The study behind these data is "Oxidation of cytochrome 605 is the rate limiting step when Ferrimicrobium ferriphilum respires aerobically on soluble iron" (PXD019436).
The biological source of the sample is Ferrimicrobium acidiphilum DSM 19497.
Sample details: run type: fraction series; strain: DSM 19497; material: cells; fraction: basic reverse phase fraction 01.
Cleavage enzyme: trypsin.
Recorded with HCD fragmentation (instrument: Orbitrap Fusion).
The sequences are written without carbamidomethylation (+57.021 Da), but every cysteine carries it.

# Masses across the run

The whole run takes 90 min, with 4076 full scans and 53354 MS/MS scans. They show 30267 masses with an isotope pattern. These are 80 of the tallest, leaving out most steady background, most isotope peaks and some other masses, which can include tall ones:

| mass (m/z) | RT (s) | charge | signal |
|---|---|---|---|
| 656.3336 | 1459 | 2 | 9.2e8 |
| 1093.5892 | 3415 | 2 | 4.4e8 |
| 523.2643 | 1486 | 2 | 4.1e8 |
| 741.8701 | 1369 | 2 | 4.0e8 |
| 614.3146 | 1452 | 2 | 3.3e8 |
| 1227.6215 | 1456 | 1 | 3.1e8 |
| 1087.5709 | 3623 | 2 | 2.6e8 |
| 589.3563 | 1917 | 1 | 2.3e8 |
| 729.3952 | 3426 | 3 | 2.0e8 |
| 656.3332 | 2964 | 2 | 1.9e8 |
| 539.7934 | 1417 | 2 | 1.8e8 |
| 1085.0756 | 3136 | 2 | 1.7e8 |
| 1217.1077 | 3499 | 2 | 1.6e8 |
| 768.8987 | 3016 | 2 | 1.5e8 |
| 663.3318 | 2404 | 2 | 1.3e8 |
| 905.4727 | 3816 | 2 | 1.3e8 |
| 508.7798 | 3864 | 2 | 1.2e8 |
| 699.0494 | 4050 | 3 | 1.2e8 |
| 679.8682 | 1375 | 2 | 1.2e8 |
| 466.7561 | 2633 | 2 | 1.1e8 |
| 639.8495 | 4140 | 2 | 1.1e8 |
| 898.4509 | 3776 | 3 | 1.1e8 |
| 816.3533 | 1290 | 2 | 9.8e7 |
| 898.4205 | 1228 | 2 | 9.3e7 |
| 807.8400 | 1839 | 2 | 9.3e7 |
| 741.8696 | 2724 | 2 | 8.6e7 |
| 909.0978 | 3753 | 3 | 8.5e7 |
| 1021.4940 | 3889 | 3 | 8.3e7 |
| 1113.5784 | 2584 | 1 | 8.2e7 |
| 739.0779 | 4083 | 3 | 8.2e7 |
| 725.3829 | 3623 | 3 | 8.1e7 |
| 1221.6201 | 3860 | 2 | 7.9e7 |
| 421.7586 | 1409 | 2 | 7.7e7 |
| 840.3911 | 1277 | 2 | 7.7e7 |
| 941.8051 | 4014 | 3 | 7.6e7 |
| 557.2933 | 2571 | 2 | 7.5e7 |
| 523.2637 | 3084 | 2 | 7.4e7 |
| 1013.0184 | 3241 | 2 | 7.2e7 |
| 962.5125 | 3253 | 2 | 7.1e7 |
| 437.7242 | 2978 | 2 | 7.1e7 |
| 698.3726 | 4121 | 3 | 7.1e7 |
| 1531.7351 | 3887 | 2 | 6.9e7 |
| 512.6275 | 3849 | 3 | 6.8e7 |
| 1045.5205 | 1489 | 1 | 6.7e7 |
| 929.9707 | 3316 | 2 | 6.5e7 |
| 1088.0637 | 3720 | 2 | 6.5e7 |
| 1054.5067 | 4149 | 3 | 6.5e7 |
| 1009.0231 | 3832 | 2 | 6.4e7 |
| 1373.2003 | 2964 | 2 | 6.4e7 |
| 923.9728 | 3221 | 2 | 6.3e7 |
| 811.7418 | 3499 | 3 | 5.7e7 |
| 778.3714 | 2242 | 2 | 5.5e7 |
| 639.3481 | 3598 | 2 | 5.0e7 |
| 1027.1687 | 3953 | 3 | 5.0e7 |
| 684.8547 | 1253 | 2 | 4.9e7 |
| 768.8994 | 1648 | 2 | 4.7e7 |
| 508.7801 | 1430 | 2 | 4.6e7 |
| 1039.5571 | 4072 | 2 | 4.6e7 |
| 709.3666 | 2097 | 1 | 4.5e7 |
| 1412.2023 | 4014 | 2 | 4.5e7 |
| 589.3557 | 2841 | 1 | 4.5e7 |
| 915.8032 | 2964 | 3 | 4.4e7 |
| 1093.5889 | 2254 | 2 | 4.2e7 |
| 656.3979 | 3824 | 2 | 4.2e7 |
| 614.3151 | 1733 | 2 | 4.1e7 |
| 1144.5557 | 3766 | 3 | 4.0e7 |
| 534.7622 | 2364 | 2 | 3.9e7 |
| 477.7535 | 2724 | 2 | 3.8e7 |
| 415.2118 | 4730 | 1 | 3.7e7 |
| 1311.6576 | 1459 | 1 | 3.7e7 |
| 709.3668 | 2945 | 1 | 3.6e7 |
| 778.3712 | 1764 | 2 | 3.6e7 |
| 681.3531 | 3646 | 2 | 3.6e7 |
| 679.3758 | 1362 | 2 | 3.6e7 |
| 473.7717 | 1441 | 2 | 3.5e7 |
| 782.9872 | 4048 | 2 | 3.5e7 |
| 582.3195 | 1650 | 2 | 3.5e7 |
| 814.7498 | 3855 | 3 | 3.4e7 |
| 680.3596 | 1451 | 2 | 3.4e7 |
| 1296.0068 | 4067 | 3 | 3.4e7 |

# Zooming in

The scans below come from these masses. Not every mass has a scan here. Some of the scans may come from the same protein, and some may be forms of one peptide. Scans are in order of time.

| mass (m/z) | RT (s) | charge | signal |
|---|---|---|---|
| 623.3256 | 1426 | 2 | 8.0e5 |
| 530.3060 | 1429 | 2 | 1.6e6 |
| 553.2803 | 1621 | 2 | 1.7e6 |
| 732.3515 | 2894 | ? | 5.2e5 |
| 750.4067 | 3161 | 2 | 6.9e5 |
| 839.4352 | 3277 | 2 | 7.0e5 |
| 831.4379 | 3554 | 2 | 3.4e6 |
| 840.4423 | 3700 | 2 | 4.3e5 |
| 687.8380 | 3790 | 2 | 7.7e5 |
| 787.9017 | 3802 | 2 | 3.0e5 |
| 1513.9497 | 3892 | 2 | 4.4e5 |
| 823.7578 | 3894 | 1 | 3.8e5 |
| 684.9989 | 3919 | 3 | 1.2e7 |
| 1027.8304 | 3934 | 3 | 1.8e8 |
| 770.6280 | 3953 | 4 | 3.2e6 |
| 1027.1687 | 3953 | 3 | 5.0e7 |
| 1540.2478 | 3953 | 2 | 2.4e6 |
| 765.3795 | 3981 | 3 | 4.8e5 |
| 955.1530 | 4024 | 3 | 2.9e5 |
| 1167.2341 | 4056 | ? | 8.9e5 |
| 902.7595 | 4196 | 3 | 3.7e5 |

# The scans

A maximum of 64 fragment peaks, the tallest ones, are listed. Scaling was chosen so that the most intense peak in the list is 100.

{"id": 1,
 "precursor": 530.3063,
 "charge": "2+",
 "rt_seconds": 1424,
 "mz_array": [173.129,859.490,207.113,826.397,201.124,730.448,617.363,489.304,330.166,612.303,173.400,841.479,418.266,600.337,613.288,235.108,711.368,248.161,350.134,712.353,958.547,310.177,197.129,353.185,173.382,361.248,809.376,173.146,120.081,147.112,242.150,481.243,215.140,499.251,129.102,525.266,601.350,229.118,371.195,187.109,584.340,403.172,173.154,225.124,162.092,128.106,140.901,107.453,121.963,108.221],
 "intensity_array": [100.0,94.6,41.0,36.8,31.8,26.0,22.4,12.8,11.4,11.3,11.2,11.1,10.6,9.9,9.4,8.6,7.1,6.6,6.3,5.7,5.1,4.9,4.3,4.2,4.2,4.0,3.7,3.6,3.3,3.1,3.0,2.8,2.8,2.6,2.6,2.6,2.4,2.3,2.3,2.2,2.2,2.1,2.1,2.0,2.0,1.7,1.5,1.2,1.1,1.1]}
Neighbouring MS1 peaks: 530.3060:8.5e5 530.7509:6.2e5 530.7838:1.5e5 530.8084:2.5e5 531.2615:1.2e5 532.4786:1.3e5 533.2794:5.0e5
Potential peptides:
#1 TVEIQAGLTK [99%]
Peak annotations: 129.102 is y_1-H2O; 147.112 is y_1; 173.129 is a_2; 197.129 is int LT-H2O; 201.124 is b_2; 215.140 is int LT; 229.118 is int VE; 242.150 is int IQ; 248.161 is y_2; 330.166 is b_3; 353.185 is int EIQ-H2O; 361.248 is y_3; 371.195 is int EIQ; 418.266 is y_4; 489.304 is y_5; 600.337 is y_6-NH3; 617.363 is y_6; 730.448 is y_7; 841.479 is y_8-H2O; 859.490 is y_8

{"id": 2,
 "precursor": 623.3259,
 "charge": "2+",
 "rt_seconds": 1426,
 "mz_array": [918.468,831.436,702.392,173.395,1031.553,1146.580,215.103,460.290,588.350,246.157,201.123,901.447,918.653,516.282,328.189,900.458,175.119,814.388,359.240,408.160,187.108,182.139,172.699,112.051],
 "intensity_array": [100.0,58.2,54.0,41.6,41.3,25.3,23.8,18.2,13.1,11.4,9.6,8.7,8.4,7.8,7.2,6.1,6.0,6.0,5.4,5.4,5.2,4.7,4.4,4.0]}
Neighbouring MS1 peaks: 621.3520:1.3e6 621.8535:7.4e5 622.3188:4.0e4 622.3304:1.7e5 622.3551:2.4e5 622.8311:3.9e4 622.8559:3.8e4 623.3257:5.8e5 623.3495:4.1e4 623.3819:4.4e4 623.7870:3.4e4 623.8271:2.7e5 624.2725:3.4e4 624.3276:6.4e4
Potential peptides:
#1 VDLSENQTLAR [99%]
Peak annotations: 175.119 is y_1; 187.108 is a_2; 201.123 is int LS; 215.103 is b_2; 246.157 is y_2; 328.189 is b_3; 359.240 is y_3; 460.290 is y_4; 516.282 is y_9++; 588.350 is y_5; 702.392 is y_6; 831.436 is y_7; 900.458 is y_8-H2O; 901.447 is y_8-NH3; 918.468 is y_8; 1031.553 is y_9; 1146.580 is y_10

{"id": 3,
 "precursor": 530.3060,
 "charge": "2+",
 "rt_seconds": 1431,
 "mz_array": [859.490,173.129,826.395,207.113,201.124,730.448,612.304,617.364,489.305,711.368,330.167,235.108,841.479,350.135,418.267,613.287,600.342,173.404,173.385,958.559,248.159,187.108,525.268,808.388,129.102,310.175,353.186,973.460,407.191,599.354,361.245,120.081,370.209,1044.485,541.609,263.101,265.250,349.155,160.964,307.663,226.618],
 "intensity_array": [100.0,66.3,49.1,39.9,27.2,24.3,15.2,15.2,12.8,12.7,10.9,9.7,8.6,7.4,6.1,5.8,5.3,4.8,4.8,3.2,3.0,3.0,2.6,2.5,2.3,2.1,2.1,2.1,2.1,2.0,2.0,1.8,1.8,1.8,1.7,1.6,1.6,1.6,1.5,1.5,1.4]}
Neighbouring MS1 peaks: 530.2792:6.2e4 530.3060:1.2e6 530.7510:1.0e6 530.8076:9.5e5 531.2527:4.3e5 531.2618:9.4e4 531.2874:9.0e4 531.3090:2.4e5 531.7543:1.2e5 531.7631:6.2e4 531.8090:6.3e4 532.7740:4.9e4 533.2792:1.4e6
The same precursor as scan 1 and at about the same time. The peaks in common include that scan's b_3, y_2, y_3, y_4, y_5, y_6, y_7 and y_8.
Potential peptides:
#1 TVEIQAGLTK [99%]
Peak annotations: 129.102 is y_1-H2O; 173.129 is a_2; 201.124 is b_2; 248.159 is y_2; 330.167 is b_3; 361.245 is y_3; 370.209 is int IQAG; 418.267 is y_4; 489.305 is y_5; 599.354 is y_6-H2O; 600.342 is y_6-NH3; 617.364 is y_6; 730.448 is y_7; 841.479 is y_8-H2O; 859.490 is y_8; 958.559 is y_9

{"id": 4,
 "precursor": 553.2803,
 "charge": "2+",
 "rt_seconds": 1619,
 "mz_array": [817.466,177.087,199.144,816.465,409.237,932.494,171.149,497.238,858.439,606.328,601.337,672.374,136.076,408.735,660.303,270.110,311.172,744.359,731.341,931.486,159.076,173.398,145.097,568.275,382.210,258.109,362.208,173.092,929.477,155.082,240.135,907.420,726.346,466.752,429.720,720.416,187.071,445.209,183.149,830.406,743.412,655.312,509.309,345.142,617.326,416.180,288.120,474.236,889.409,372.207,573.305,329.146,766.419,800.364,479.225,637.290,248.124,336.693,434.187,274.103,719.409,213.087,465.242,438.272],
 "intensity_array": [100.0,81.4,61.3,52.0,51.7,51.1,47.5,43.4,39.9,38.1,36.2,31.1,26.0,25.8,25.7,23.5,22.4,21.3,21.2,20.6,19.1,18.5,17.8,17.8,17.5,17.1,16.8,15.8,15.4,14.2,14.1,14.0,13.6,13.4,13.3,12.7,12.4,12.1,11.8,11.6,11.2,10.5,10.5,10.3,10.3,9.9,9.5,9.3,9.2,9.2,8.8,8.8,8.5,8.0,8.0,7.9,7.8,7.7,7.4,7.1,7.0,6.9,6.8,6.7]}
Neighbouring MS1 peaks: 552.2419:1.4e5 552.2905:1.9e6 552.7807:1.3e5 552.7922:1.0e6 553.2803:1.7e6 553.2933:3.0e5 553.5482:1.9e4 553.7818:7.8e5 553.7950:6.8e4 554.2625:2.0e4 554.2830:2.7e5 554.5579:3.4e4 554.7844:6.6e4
Potential peptides: no reliable match

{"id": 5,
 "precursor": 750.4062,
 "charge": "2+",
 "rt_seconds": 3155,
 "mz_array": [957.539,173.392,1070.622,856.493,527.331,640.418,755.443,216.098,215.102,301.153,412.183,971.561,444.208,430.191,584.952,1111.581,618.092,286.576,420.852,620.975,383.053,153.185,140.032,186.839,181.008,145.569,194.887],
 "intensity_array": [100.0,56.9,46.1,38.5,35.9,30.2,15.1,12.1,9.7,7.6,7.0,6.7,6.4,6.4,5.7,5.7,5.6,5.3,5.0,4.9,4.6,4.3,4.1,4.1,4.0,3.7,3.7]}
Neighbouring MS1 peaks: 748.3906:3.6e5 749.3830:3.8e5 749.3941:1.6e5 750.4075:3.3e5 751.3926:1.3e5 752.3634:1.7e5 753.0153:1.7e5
Potential peptides:
#1 VDSQLTTDIPLAAR [99%]
Peak annotations: 215.102 is b_2; 216.098 is int SQ; 412.183 is b_4-H2O; 430.191 is b_4; 444.208 is int DSQL; 527.331 is y_5; 640.418 is y_6; 755.443 is y_7; 856.493 is y_8; 957.539 is y_9; 1070.622 is y_10

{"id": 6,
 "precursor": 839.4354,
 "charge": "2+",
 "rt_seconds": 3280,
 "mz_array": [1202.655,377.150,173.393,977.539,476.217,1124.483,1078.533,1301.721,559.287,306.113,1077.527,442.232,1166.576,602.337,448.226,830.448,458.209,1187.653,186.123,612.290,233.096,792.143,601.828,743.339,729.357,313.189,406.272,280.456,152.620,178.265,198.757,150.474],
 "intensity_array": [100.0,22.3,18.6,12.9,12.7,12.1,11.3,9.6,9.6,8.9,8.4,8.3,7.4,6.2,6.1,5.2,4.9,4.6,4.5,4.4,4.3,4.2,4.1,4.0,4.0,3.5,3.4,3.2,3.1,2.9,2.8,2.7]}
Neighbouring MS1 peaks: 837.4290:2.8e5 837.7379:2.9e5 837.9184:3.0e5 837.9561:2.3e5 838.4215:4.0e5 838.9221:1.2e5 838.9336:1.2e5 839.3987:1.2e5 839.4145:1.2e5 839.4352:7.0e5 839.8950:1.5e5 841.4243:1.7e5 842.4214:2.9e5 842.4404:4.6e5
Potential peptides:
#1 SM[Oxidation]AAVPQPSFIASSLR [90%]
Peak annotations: 306.113 is b_3; 377.150 is b_4; 458.209 is b_5-H2O; 476.217 is b_5; 601.828 is y_11++; 977.539 is y_9; 1202.655 is y_11; 1301.721 is y_12

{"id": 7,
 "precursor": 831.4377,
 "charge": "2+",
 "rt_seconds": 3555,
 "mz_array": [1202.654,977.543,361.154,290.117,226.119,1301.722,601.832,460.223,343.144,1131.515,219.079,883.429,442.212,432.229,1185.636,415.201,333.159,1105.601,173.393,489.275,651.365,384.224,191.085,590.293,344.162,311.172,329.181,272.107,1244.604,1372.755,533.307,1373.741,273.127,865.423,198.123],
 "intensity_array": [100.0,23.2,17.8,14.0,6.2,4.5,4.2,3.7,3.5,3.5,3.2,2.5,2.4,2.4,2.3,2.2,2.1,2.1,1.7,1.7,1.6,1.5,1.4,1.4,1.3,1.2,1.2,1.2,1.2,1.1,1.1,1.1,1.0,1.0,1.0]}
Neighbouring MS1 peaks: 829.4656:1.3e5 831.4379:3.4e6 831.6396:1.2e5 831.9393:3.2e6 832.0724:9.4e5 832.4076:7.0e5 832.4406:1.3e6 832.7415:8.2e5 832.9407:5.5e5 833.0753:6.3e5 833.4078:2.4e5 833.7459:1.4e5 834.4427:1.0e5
Against scan 6, this peptide measures about 16.00 Da lighter. Recurring here: scan 6's y_9, y_11, y_11++ and y_12. Moved by the same mass: scan 6's b_3 to 290.117, b_4 to 361.154, b_5 to 460.223.
Potential peptides:
#1 SMAAVPQPSFIASSLR [90%]
Peak annotations: 191.085 is a_2; 198.123 is int PQ-CO; 219.079 is b_2; 226.119 is int PQ; 272.107 is b_3-H2O; 290.117 is b_3; 333.159 is a_4; 343.144 is b_4-H2O; 361.154 is b_4; 432.229 is a_5; 442.212 is b_5-H2O; 460.223 is b_5; 489.275 is y_9++; 533.307 is y_5; 601.832 is y_11++; 651.365 is y_12++; 977.543 is y_9; 1105.601 is y_10; 1185.636 is y_11-NH3; 1202.654 is y_11; 1301.722 is y_12; 1372.755 is y_13

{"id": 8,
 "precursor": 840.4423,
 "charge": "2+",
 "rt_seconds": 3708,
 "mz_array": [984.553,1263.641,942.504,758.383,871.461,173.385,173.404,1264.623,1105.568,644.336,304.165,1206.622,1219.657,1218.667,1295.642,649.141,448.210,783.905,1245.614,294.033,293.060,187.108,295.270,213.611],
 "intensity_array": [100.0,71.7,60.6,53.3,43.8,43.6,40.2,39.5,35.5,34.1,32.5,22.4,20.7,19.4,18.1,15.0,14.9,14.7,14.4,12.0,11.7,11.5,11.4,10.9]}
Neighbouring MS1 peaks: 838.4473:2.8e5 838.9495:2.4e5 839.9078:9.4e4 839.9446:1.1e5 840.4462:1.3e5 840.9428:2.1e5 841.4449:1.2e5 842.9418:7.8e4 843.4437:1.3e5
Potential peptides:
#1 GVFLGTYAINPVSGER [98%]
Peak annotations: 187.108 is int VS; 304.165 is b_3; 448.210 is y_4; 644.336 is y_6; 758.383 is y_7; 871.461 is y_8; 942.504 is y_9; 1105.568 is y_10; 1206.622 is y_11; 1245.614 is y_12-H2O; 1263.641 is y_12

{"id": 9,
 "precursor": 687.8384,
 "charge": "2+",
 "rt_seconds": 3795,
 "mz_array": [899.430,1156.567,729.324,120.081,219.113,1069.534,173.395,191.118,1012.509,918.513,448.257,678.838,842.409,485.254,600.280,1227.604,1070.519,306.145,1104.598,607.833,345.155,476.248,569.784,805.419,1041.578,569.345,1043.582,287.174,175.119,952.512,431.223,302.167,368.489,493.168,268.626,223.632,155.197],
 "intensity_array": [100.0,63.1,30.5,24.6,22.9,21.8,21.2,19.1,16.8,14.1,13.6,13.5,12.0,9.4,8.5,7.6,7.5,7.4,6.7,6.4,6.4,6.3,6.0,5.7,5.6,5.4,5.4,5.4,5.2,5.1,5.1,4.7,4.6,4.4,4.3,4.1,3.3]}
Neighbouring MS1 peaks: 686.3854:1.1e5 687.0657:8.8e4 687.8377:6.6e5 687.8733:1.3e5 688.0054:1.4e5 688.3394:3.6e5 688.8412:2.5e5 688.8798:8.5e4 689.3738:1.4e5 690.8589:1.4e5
Potential peptides:
#1 FASGLGLEDFYR [99%]
Peak annotations: 120.081 is imm(F); 175.119 is y_1; 191.118 is a_2; 219.113 is b_2; 306.145 is b_3; 345.155 is b_4-H2O; 448.257 is a_5; 476.248 is b_5; 485.254 is y_3; 569.784 is y_10-H2O++; 600.280 is y_4; 678.838 is p-H2O++; 729.324 is y_5; 842.409 is y_6; 899.430 is y_7; 1012.509 is y_8; 1069.534 is y_9; 1156.567 is y_10; 1227.604 is y_11

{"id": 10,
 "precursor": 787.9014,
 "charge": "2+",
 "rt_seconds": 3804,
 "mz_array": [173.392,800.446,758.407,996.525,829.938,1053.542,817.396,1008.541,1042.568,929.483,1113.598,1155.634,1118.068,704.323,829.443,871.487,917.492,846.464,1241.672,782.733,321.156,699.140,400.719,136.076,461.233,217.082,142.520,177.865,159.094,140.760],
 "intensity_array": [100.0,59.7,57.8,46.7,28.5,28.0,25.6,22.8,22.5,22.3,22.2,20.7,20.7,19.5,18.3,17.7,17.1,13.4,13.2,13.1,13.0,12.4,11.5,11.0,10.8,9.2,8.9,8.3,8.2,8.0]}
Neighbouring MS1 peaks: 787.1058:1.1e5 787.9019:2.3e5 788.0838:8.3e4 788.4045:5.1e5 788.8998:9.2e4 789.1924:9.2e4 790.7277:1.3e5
Potential peptides:
#1 AGGYAFHLPTVADAGK [90%]
Peak annotations: 136.076 is imm(Y); 461.233 is y_5; 704.323 is b_7; 758.407 is y_8; 817.396 is b_8; 871.487 is y_9; 1008.541 is y_10; 1155.634 is y_11

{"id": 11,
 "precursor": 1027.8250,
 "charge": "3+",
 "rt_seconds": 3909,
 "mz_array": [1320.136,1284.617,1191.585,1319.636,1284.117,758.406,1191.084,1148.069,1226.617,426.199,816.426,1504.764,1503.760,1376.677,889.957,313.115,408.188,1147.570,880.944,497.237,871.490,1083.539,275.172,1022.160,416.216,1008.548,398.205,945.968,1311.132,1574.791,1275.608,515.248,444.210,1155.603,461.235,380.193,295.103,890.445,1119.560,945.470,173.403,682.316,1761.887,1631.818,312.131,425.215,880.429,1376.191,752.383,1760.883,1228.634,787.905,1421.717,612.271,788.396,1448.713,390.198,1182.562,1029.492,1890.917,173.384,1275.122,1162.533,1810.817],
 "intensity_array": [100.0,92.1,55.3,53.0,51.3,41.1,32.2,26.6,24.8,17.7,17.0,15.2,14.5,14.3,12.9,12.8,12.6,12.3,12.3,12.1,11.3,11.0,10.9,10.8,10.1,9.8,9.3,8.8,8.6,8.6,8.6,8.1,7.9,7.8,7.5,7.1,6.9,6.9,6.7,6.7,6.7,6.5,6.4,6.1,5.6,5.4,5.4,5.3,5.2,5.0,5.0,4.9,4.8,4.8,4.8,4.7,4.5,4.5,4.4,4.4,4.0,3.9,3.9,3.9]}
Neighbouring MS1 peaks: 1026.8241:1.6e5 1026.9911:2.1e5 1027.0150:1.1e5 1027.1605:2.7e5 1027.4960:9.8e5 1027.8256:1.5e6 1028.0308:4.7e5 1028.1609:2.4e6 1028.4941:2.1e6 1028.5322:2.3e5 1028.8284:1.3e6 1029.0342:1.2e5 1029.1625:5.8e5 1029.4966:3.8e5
Relative to scan 10, the neutral mass is about 1506.66 Da heavier. Recurring here: scan 10's y_5, y_8, y_9 and y_10.
Potential peptides:
#1 AN[Deamidated]GSIAN[Deamidated]ASGALYEWAGGYAFHLPTVADAGK [90%]
Peak annotations: 275.172 is y_3; 313.115 is b_4-H2O; 390.198 is y_4; 416.216 is a_5; 426.199 is b_5-H2O; 444.210 is b_5; 461.235 is y_5; 497.237 is b_6-H2O; 515.248 is b_6; 612.271 is b_7-H2O; 752.383 is y_15++; 758.406 is y_8; 787.905 is y_16++; 871.490 is y_9; 880.944 is y_17++; 945.470 is y_18++; 945.968 is y_18++ isotope; 1008.548 is y_10; 1022.160 is p-NH3+++; 1029.492 is b_12; 1083.539 is y_20++; 1147.570 is y_22++; 1148.069 is y_22++ isotope; 1162.533 is b_23++; 1182.562 is y_23-NH3++; 1191.084 is y_23++; 1191.585 is y_23++ isotope; 1226.617 is y_24++; 1275.122 is y_25-H2O++; 1275.608 is y_25-NH3++; 1284.117 is y_25++; 1284.617 is y_25++ isotope; 1311.132 is b_26++; 1319.636 is y_26++; 1320.136 is y_26++ isotope; 1376.191 is y_27++; 1503.760 is y_15; 1504.764 is y_15 isotope; 1574.791 is y_16; 1760.883 is y_17; 1761.887 is y_17 isotope

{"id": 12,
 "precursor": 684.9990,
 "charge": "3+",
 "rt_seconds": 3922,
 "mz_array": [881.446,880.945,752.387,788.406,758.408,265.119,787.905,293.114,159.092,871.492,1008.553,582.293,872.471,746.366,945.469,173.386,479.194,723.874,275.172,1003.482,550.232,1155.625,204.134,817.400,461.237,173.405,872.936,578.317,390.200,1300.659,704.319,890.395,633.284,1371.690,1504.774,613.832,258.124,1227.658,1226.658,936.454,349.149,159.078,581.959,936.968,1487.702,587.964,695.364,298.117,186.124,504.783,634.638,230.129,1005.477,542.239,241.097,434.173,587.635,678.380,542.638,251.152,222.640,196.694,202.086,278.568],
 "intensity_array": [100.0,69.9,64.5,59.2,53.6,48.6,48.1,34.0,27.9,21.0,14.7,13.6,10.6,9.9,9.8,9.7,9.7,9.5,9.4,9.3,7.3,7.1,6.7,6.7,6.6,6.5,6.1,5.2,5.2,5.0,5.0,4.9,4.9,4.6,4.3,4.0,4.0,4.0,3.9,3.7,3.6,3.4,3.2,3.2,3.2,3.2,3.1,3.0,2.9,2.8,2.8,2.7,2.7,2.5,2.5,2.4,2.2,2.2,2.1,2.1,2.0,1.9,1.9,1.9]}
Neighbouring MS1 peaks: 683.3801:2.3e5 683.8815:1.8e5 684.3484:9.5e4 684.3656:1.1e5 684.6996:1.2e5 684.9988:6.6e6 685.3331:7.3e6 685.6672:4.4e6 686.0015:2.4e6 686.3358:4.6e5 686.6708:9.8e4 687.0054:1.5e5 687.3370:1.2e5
Against scan 10, the neutral mass is about 478.19 Da heavier. The peaks in common include that scan's y_5, y_8, y_9, y_10 and y_11.
Potential peptides:
#1 YEWAGGYAFHLPTVADAGK [99%]
Peak annotations: 159.092 is imm(W); 186.124 is y_2-H2O; 204.134 is y_2; 230.129 is int WA-CO; 251.152 is int HL; 258.124 is int WA; 265.119 is a_2; 275.172 is y_3; 293.114 is b_2; 349.149 is int AGGY; 390.200 is y_4; 461.237 is y_5; 479.194 is b_3; 504.783 is y_10++; 550.232 is b_4; 578.317 is y_11++; 587.635 is y_17+++; 613.832 is y_12++; 695.364 is y_13++; 723.874 is y_14++; 752.387 is y_15++; 758.408 is y_8; 787.905 is y_16++; 788.406 is y_16++ isotope; 871.492 is y_9; 880.945 is y_17++; 881.446 is y_17++ isotope; 936.454 is y_18-H2O++; 945.469 is y_18++; 1008.553 is y_10; 1155.625 is y_11; 1226.658 is y_12; 1227.658 is y_12 isotope

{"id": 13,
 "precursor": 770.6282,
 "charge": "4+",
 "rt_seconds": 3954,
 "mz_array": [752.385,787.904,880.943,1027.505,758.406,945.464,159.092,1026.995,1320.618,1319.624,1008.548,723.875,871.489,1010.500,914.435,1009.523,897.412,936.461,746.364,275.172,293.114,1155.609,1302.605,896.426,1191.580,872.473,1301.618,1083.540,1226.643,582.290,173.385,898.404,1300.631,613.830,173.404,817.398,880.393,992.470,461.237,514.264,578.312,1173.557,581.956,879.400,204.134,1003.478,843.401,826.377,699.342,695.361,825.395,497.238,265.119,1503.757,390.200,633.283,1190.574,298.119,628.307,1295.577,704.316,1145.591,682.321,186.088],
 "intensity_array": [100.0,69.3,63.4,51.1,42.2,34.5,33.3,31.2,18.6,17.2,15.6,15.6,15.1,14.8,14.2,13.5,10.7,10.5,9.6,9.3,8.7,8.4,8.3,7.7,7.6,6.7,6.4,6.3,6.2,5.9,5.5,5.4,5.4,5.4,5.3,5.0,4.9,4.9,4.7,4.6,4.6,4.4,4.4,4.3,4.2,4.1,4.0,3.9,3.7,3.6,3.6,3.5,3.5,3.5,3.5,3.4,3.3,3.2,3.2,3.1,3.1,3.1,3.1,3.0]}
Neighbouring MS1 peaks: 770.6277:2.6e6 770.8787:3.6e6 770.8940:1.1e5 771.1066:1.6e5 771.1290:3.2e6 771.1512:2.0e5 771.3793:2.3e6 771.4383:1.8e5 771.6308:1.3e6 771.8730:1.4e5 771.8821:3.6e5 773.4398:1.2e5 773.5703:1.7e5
Relative to scan 11, this peptide measures about 1.97 Da lighter. Recurring here: that scan's y_9, y_10, y_15, y_15++, y_16++, y_17++, y_18++ and y_20++.
Potential peptides:
#1 ANGSIANASGALYEWAGGYAFHLPTVADAGK [99%]
Peak annotations: 159.092 is imm(W); 186.088 is b_2; 204.134 is y_2; 265.119 is int YE-CO; 275.172 is y_3; 293.114 is int YE; 390.200 is y_4; 461.237 is y_5; 497.238 is b_6-NH3; 514.264 is b_6; 578.312 is y_11++; 613.830 is y_12++; 628.307 is b_7; 682.321 is b_8-NH3; 695.361 is y_13++; 699.342 is b_8; 723.875 is y_14++; 752.385 is y_15++; 758.406 is y_8; 787.904 is y_16++; 825.395 is b_10-H2O; 826.377 is b_10-NH3; 843.401 is b_10; 871.489 is y_9; 880.943 is y_17++; 896.426 is b_11-H2O; 897.412 is b_11-NH3; 914.435 is b_11; 936.461 is y_18-H2O++; 945.464 is y_18++; 1008.548 is y_10; 1010.500 is b_12-NH3; 1026.995 is y_19++; 1027.505 is y_19++ isotope; 1083.540 is y_20++; 1155.609 is y_11; 1173.557 is b_13-NH3; 1190.574 is b_13; 1226.643 is y_12; 1301.618 is b_14-H2O; 1302.605 is b_14-NH3; 1319.624 is b_14; 1320.618 is b_14 isotope; 1503.757 is y_15

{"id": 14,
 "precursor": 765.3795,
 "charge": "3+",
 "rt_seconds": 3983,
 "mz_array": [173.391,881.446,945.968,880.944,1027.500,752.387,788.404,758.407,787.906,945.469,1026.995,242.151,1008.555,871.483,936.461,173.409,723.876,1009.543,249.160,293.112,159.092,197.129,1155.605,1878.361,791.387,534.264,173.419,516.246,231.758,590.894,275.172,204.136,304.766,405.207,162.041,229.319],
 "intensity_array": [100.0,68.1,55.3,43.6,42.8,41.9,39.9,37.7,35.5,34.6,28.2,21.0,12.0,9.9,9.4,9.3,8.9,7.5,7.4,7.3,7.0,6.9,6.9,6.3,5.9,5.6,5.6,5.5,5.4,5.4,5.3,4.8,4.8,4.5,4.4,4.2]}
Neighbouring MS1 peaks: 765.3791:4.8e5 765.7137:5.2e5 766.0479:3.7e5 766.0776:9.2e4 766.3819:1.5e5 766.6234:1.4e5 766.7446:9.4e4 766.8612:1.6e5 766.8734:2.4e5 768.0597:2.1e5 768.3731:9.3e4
Against scan 12, this peptide measures about 241.14 Da heavier. Shared peaks include scan 12's y_9, y_10, y_11, y_14++, y_15++, y_16++, y_17++ and y_18++. Moved by the same mass: scan 12's b_2 to 534.264 (b_5 here), b_4 to 791.387 (b_7 here).
Potential peptides:
#1 GALYEWAGGYAFHLPTVADAGK [99%]
Peak annotations: 159.092 is imm(W); 204.136 is y_2; 242.151 is b_3; 275.172 is y_3; 405.207 is b_4; 516.246 is b_5-H2O; 534.264 is b_5; 723.876 is y_14++; 752.387 is y_15++; 758.407 is y_8; 787.906 is y_16++; 788.404 is y_16++ isotope; 791.387 is b_7; 871.483 is y_9; 880.944 is y_17++; 881.446 is y_17++ isotope; 936.461 is y_18-H2O++; 945.469 is y_18++; 945.968 is y_18++ isotope; 1008.555 is y_10; 1026.995 is y_19++; 1027.500 is y_19++ isotope; 1155.605 is y_11

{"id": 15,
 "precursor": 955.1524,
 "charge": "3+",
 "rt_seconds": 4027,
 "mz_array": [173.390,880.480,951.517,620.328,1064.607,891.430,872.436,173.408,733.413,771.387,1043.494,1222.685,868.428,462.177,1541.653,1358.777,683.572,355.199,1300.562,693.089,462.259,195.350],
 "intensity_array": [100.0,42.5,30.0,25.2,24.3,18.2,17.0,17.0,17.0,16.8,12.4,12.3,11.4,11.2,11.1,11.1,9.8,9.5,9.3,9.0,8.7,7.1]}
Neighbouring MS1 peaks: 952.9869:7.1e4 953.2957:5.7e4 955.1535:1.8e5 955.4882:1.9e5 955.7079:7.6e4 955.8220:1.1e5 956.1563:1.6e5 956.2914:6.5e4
Potential peptides:
#1 TASLPDSVTPDELSVESALAFLSASEVK [90%]
Peak annotations: 355.199 is b_4-H2O; 462.259 is y_4; 620.328 is y_6; 733.413 is y_7; 771.387 is b_8; 872.436 is b_9; 880.480 is y_8; 951.517 is y_9; 1064.607 is y_10; 1222.685 is y_12

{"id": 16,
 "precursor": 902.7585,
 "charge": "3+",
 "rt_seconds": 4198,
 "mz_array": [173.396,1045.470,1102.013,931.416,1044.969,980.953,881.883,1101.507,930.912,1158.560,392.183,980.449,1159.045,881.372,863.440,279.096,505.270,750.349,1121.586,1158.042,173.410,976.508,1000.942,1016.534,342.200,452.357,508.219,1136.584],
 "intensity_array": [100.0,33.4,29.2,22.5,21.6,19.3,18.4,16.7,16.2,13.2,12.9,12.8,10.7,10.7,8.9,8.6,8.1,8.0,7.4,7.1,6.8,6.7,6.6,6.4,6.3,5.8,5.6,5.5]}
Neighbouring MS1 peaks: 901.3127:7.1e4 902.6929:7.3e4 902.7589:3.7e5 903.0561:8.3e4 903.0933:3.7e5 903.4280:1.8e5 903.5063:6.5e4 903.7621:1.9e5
Potential peptides:
#1 YDLLLEVVCEDDEHLLELMSDR [99%]
Peak annotations: 279.096 is b_2; 392.183 is b_3; 505.270 is b_4; 508.219 is y_4; 750.349 is y_6; 863.440 is y_7; 881.372 is y_14++; 930.912 is y_15++; 931.416 is y_15++ isotope; 976.508 is y_8; 980.449 is y_16++; 980.953 is y_16++ isotope; 1044.969 is y_17++; 1045.470 is y_17++ isotope; 1101.507 is y_18++; 1102.013 is y_18++ isotope; 1158.042 is y_19++

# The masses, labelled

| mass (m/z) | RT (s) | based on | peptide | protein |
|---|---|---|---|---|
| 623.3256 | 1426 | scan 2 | VDLSENQTLAR | secF |
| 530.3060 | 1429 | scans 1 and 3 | TVEIQAGLTK | secF |
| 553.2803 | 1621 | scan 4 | not assigned | - |
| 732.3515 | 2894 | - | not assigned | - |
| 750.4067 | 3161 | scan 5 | VDSQLTTDIPLAAR | tcrY |
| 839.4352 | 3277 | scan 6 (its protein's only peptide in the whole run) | SM[Oxidation]AAVPQPSFIASSLR | AhpC/TSA family protein (A0A0D8FT96) (rests on one peptide) |
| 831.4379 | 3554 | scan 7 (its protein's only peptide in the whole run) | SMAAVPQPSFIASSLR | AhpC/TSA family protein (A0A0D8FT96) (rests on one peptide) |
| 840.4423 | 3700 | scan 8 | GVFLGTYAINPVSGER | leuS |
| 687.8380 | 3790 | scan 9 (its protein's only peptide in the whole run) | FASGLGLEDFYR | hisD (rests on one peptide) |
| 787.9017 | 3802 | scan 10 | AGGYAFHLPTVADAGK | Uncharacterized protein (A0A0D8FVC6) |
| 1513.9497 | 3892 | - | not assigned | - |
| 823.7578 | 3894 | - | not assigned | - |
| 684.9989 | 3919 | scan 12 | YEWAGGYAFHLPTVADAGK | Uncharacterized protein (A0A0D8FVC6) |
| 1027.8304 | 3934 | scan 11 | AN[Deamidated]GSIAN[Deamidated]ASGALYEWAGGYAFHLPTVADAGK | Uncharacterized protein (A0A0D8FVC6) |
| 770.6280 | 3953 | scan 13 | ANGSIANASGALYEWAGGYAFHLPTVADAGK | Uncharacterized protein (A0A0D8FVC6) |
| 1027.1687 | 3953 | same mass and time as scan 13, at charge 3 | ANGSIANASGALYEWAGGYAFHLPTVADAGK | Uncharacterized protein (A0A0D8FVC6) |
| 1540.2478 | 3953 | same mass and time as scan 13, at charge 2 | ANGSIANASGALYEWAGGYAFHLPTVADAGK | Uncharacterized protein (A0A0D8FVC6) |
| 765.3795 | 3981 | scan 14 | GALYEWAGGYAFHLPTVADAGK | Uncharacterized protein (A0A0D8FVC6) |
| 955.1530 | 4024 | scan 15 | TASLPDSVTPDELSVESALAFLSASEVK | topA |
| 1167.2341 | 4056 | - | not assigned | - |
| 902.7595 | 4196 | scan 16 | YDLLLEVVCEDDEHLLELMSDR | asnC |

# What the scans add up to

- Scans 1, 2 and 3: 2 peptides of Protein-export membrane protein SecF (secF, A0A0D8FY72). These scans cover residues 121-130 and 269-279 of its 365 residues.
- Scans 10, 11, 12, 13 and 14: 4 peptides of Uncharacterized protein (FEAC_09450, A0A0D8FVC6). These scans cover residues 639-669 of its 888 residues.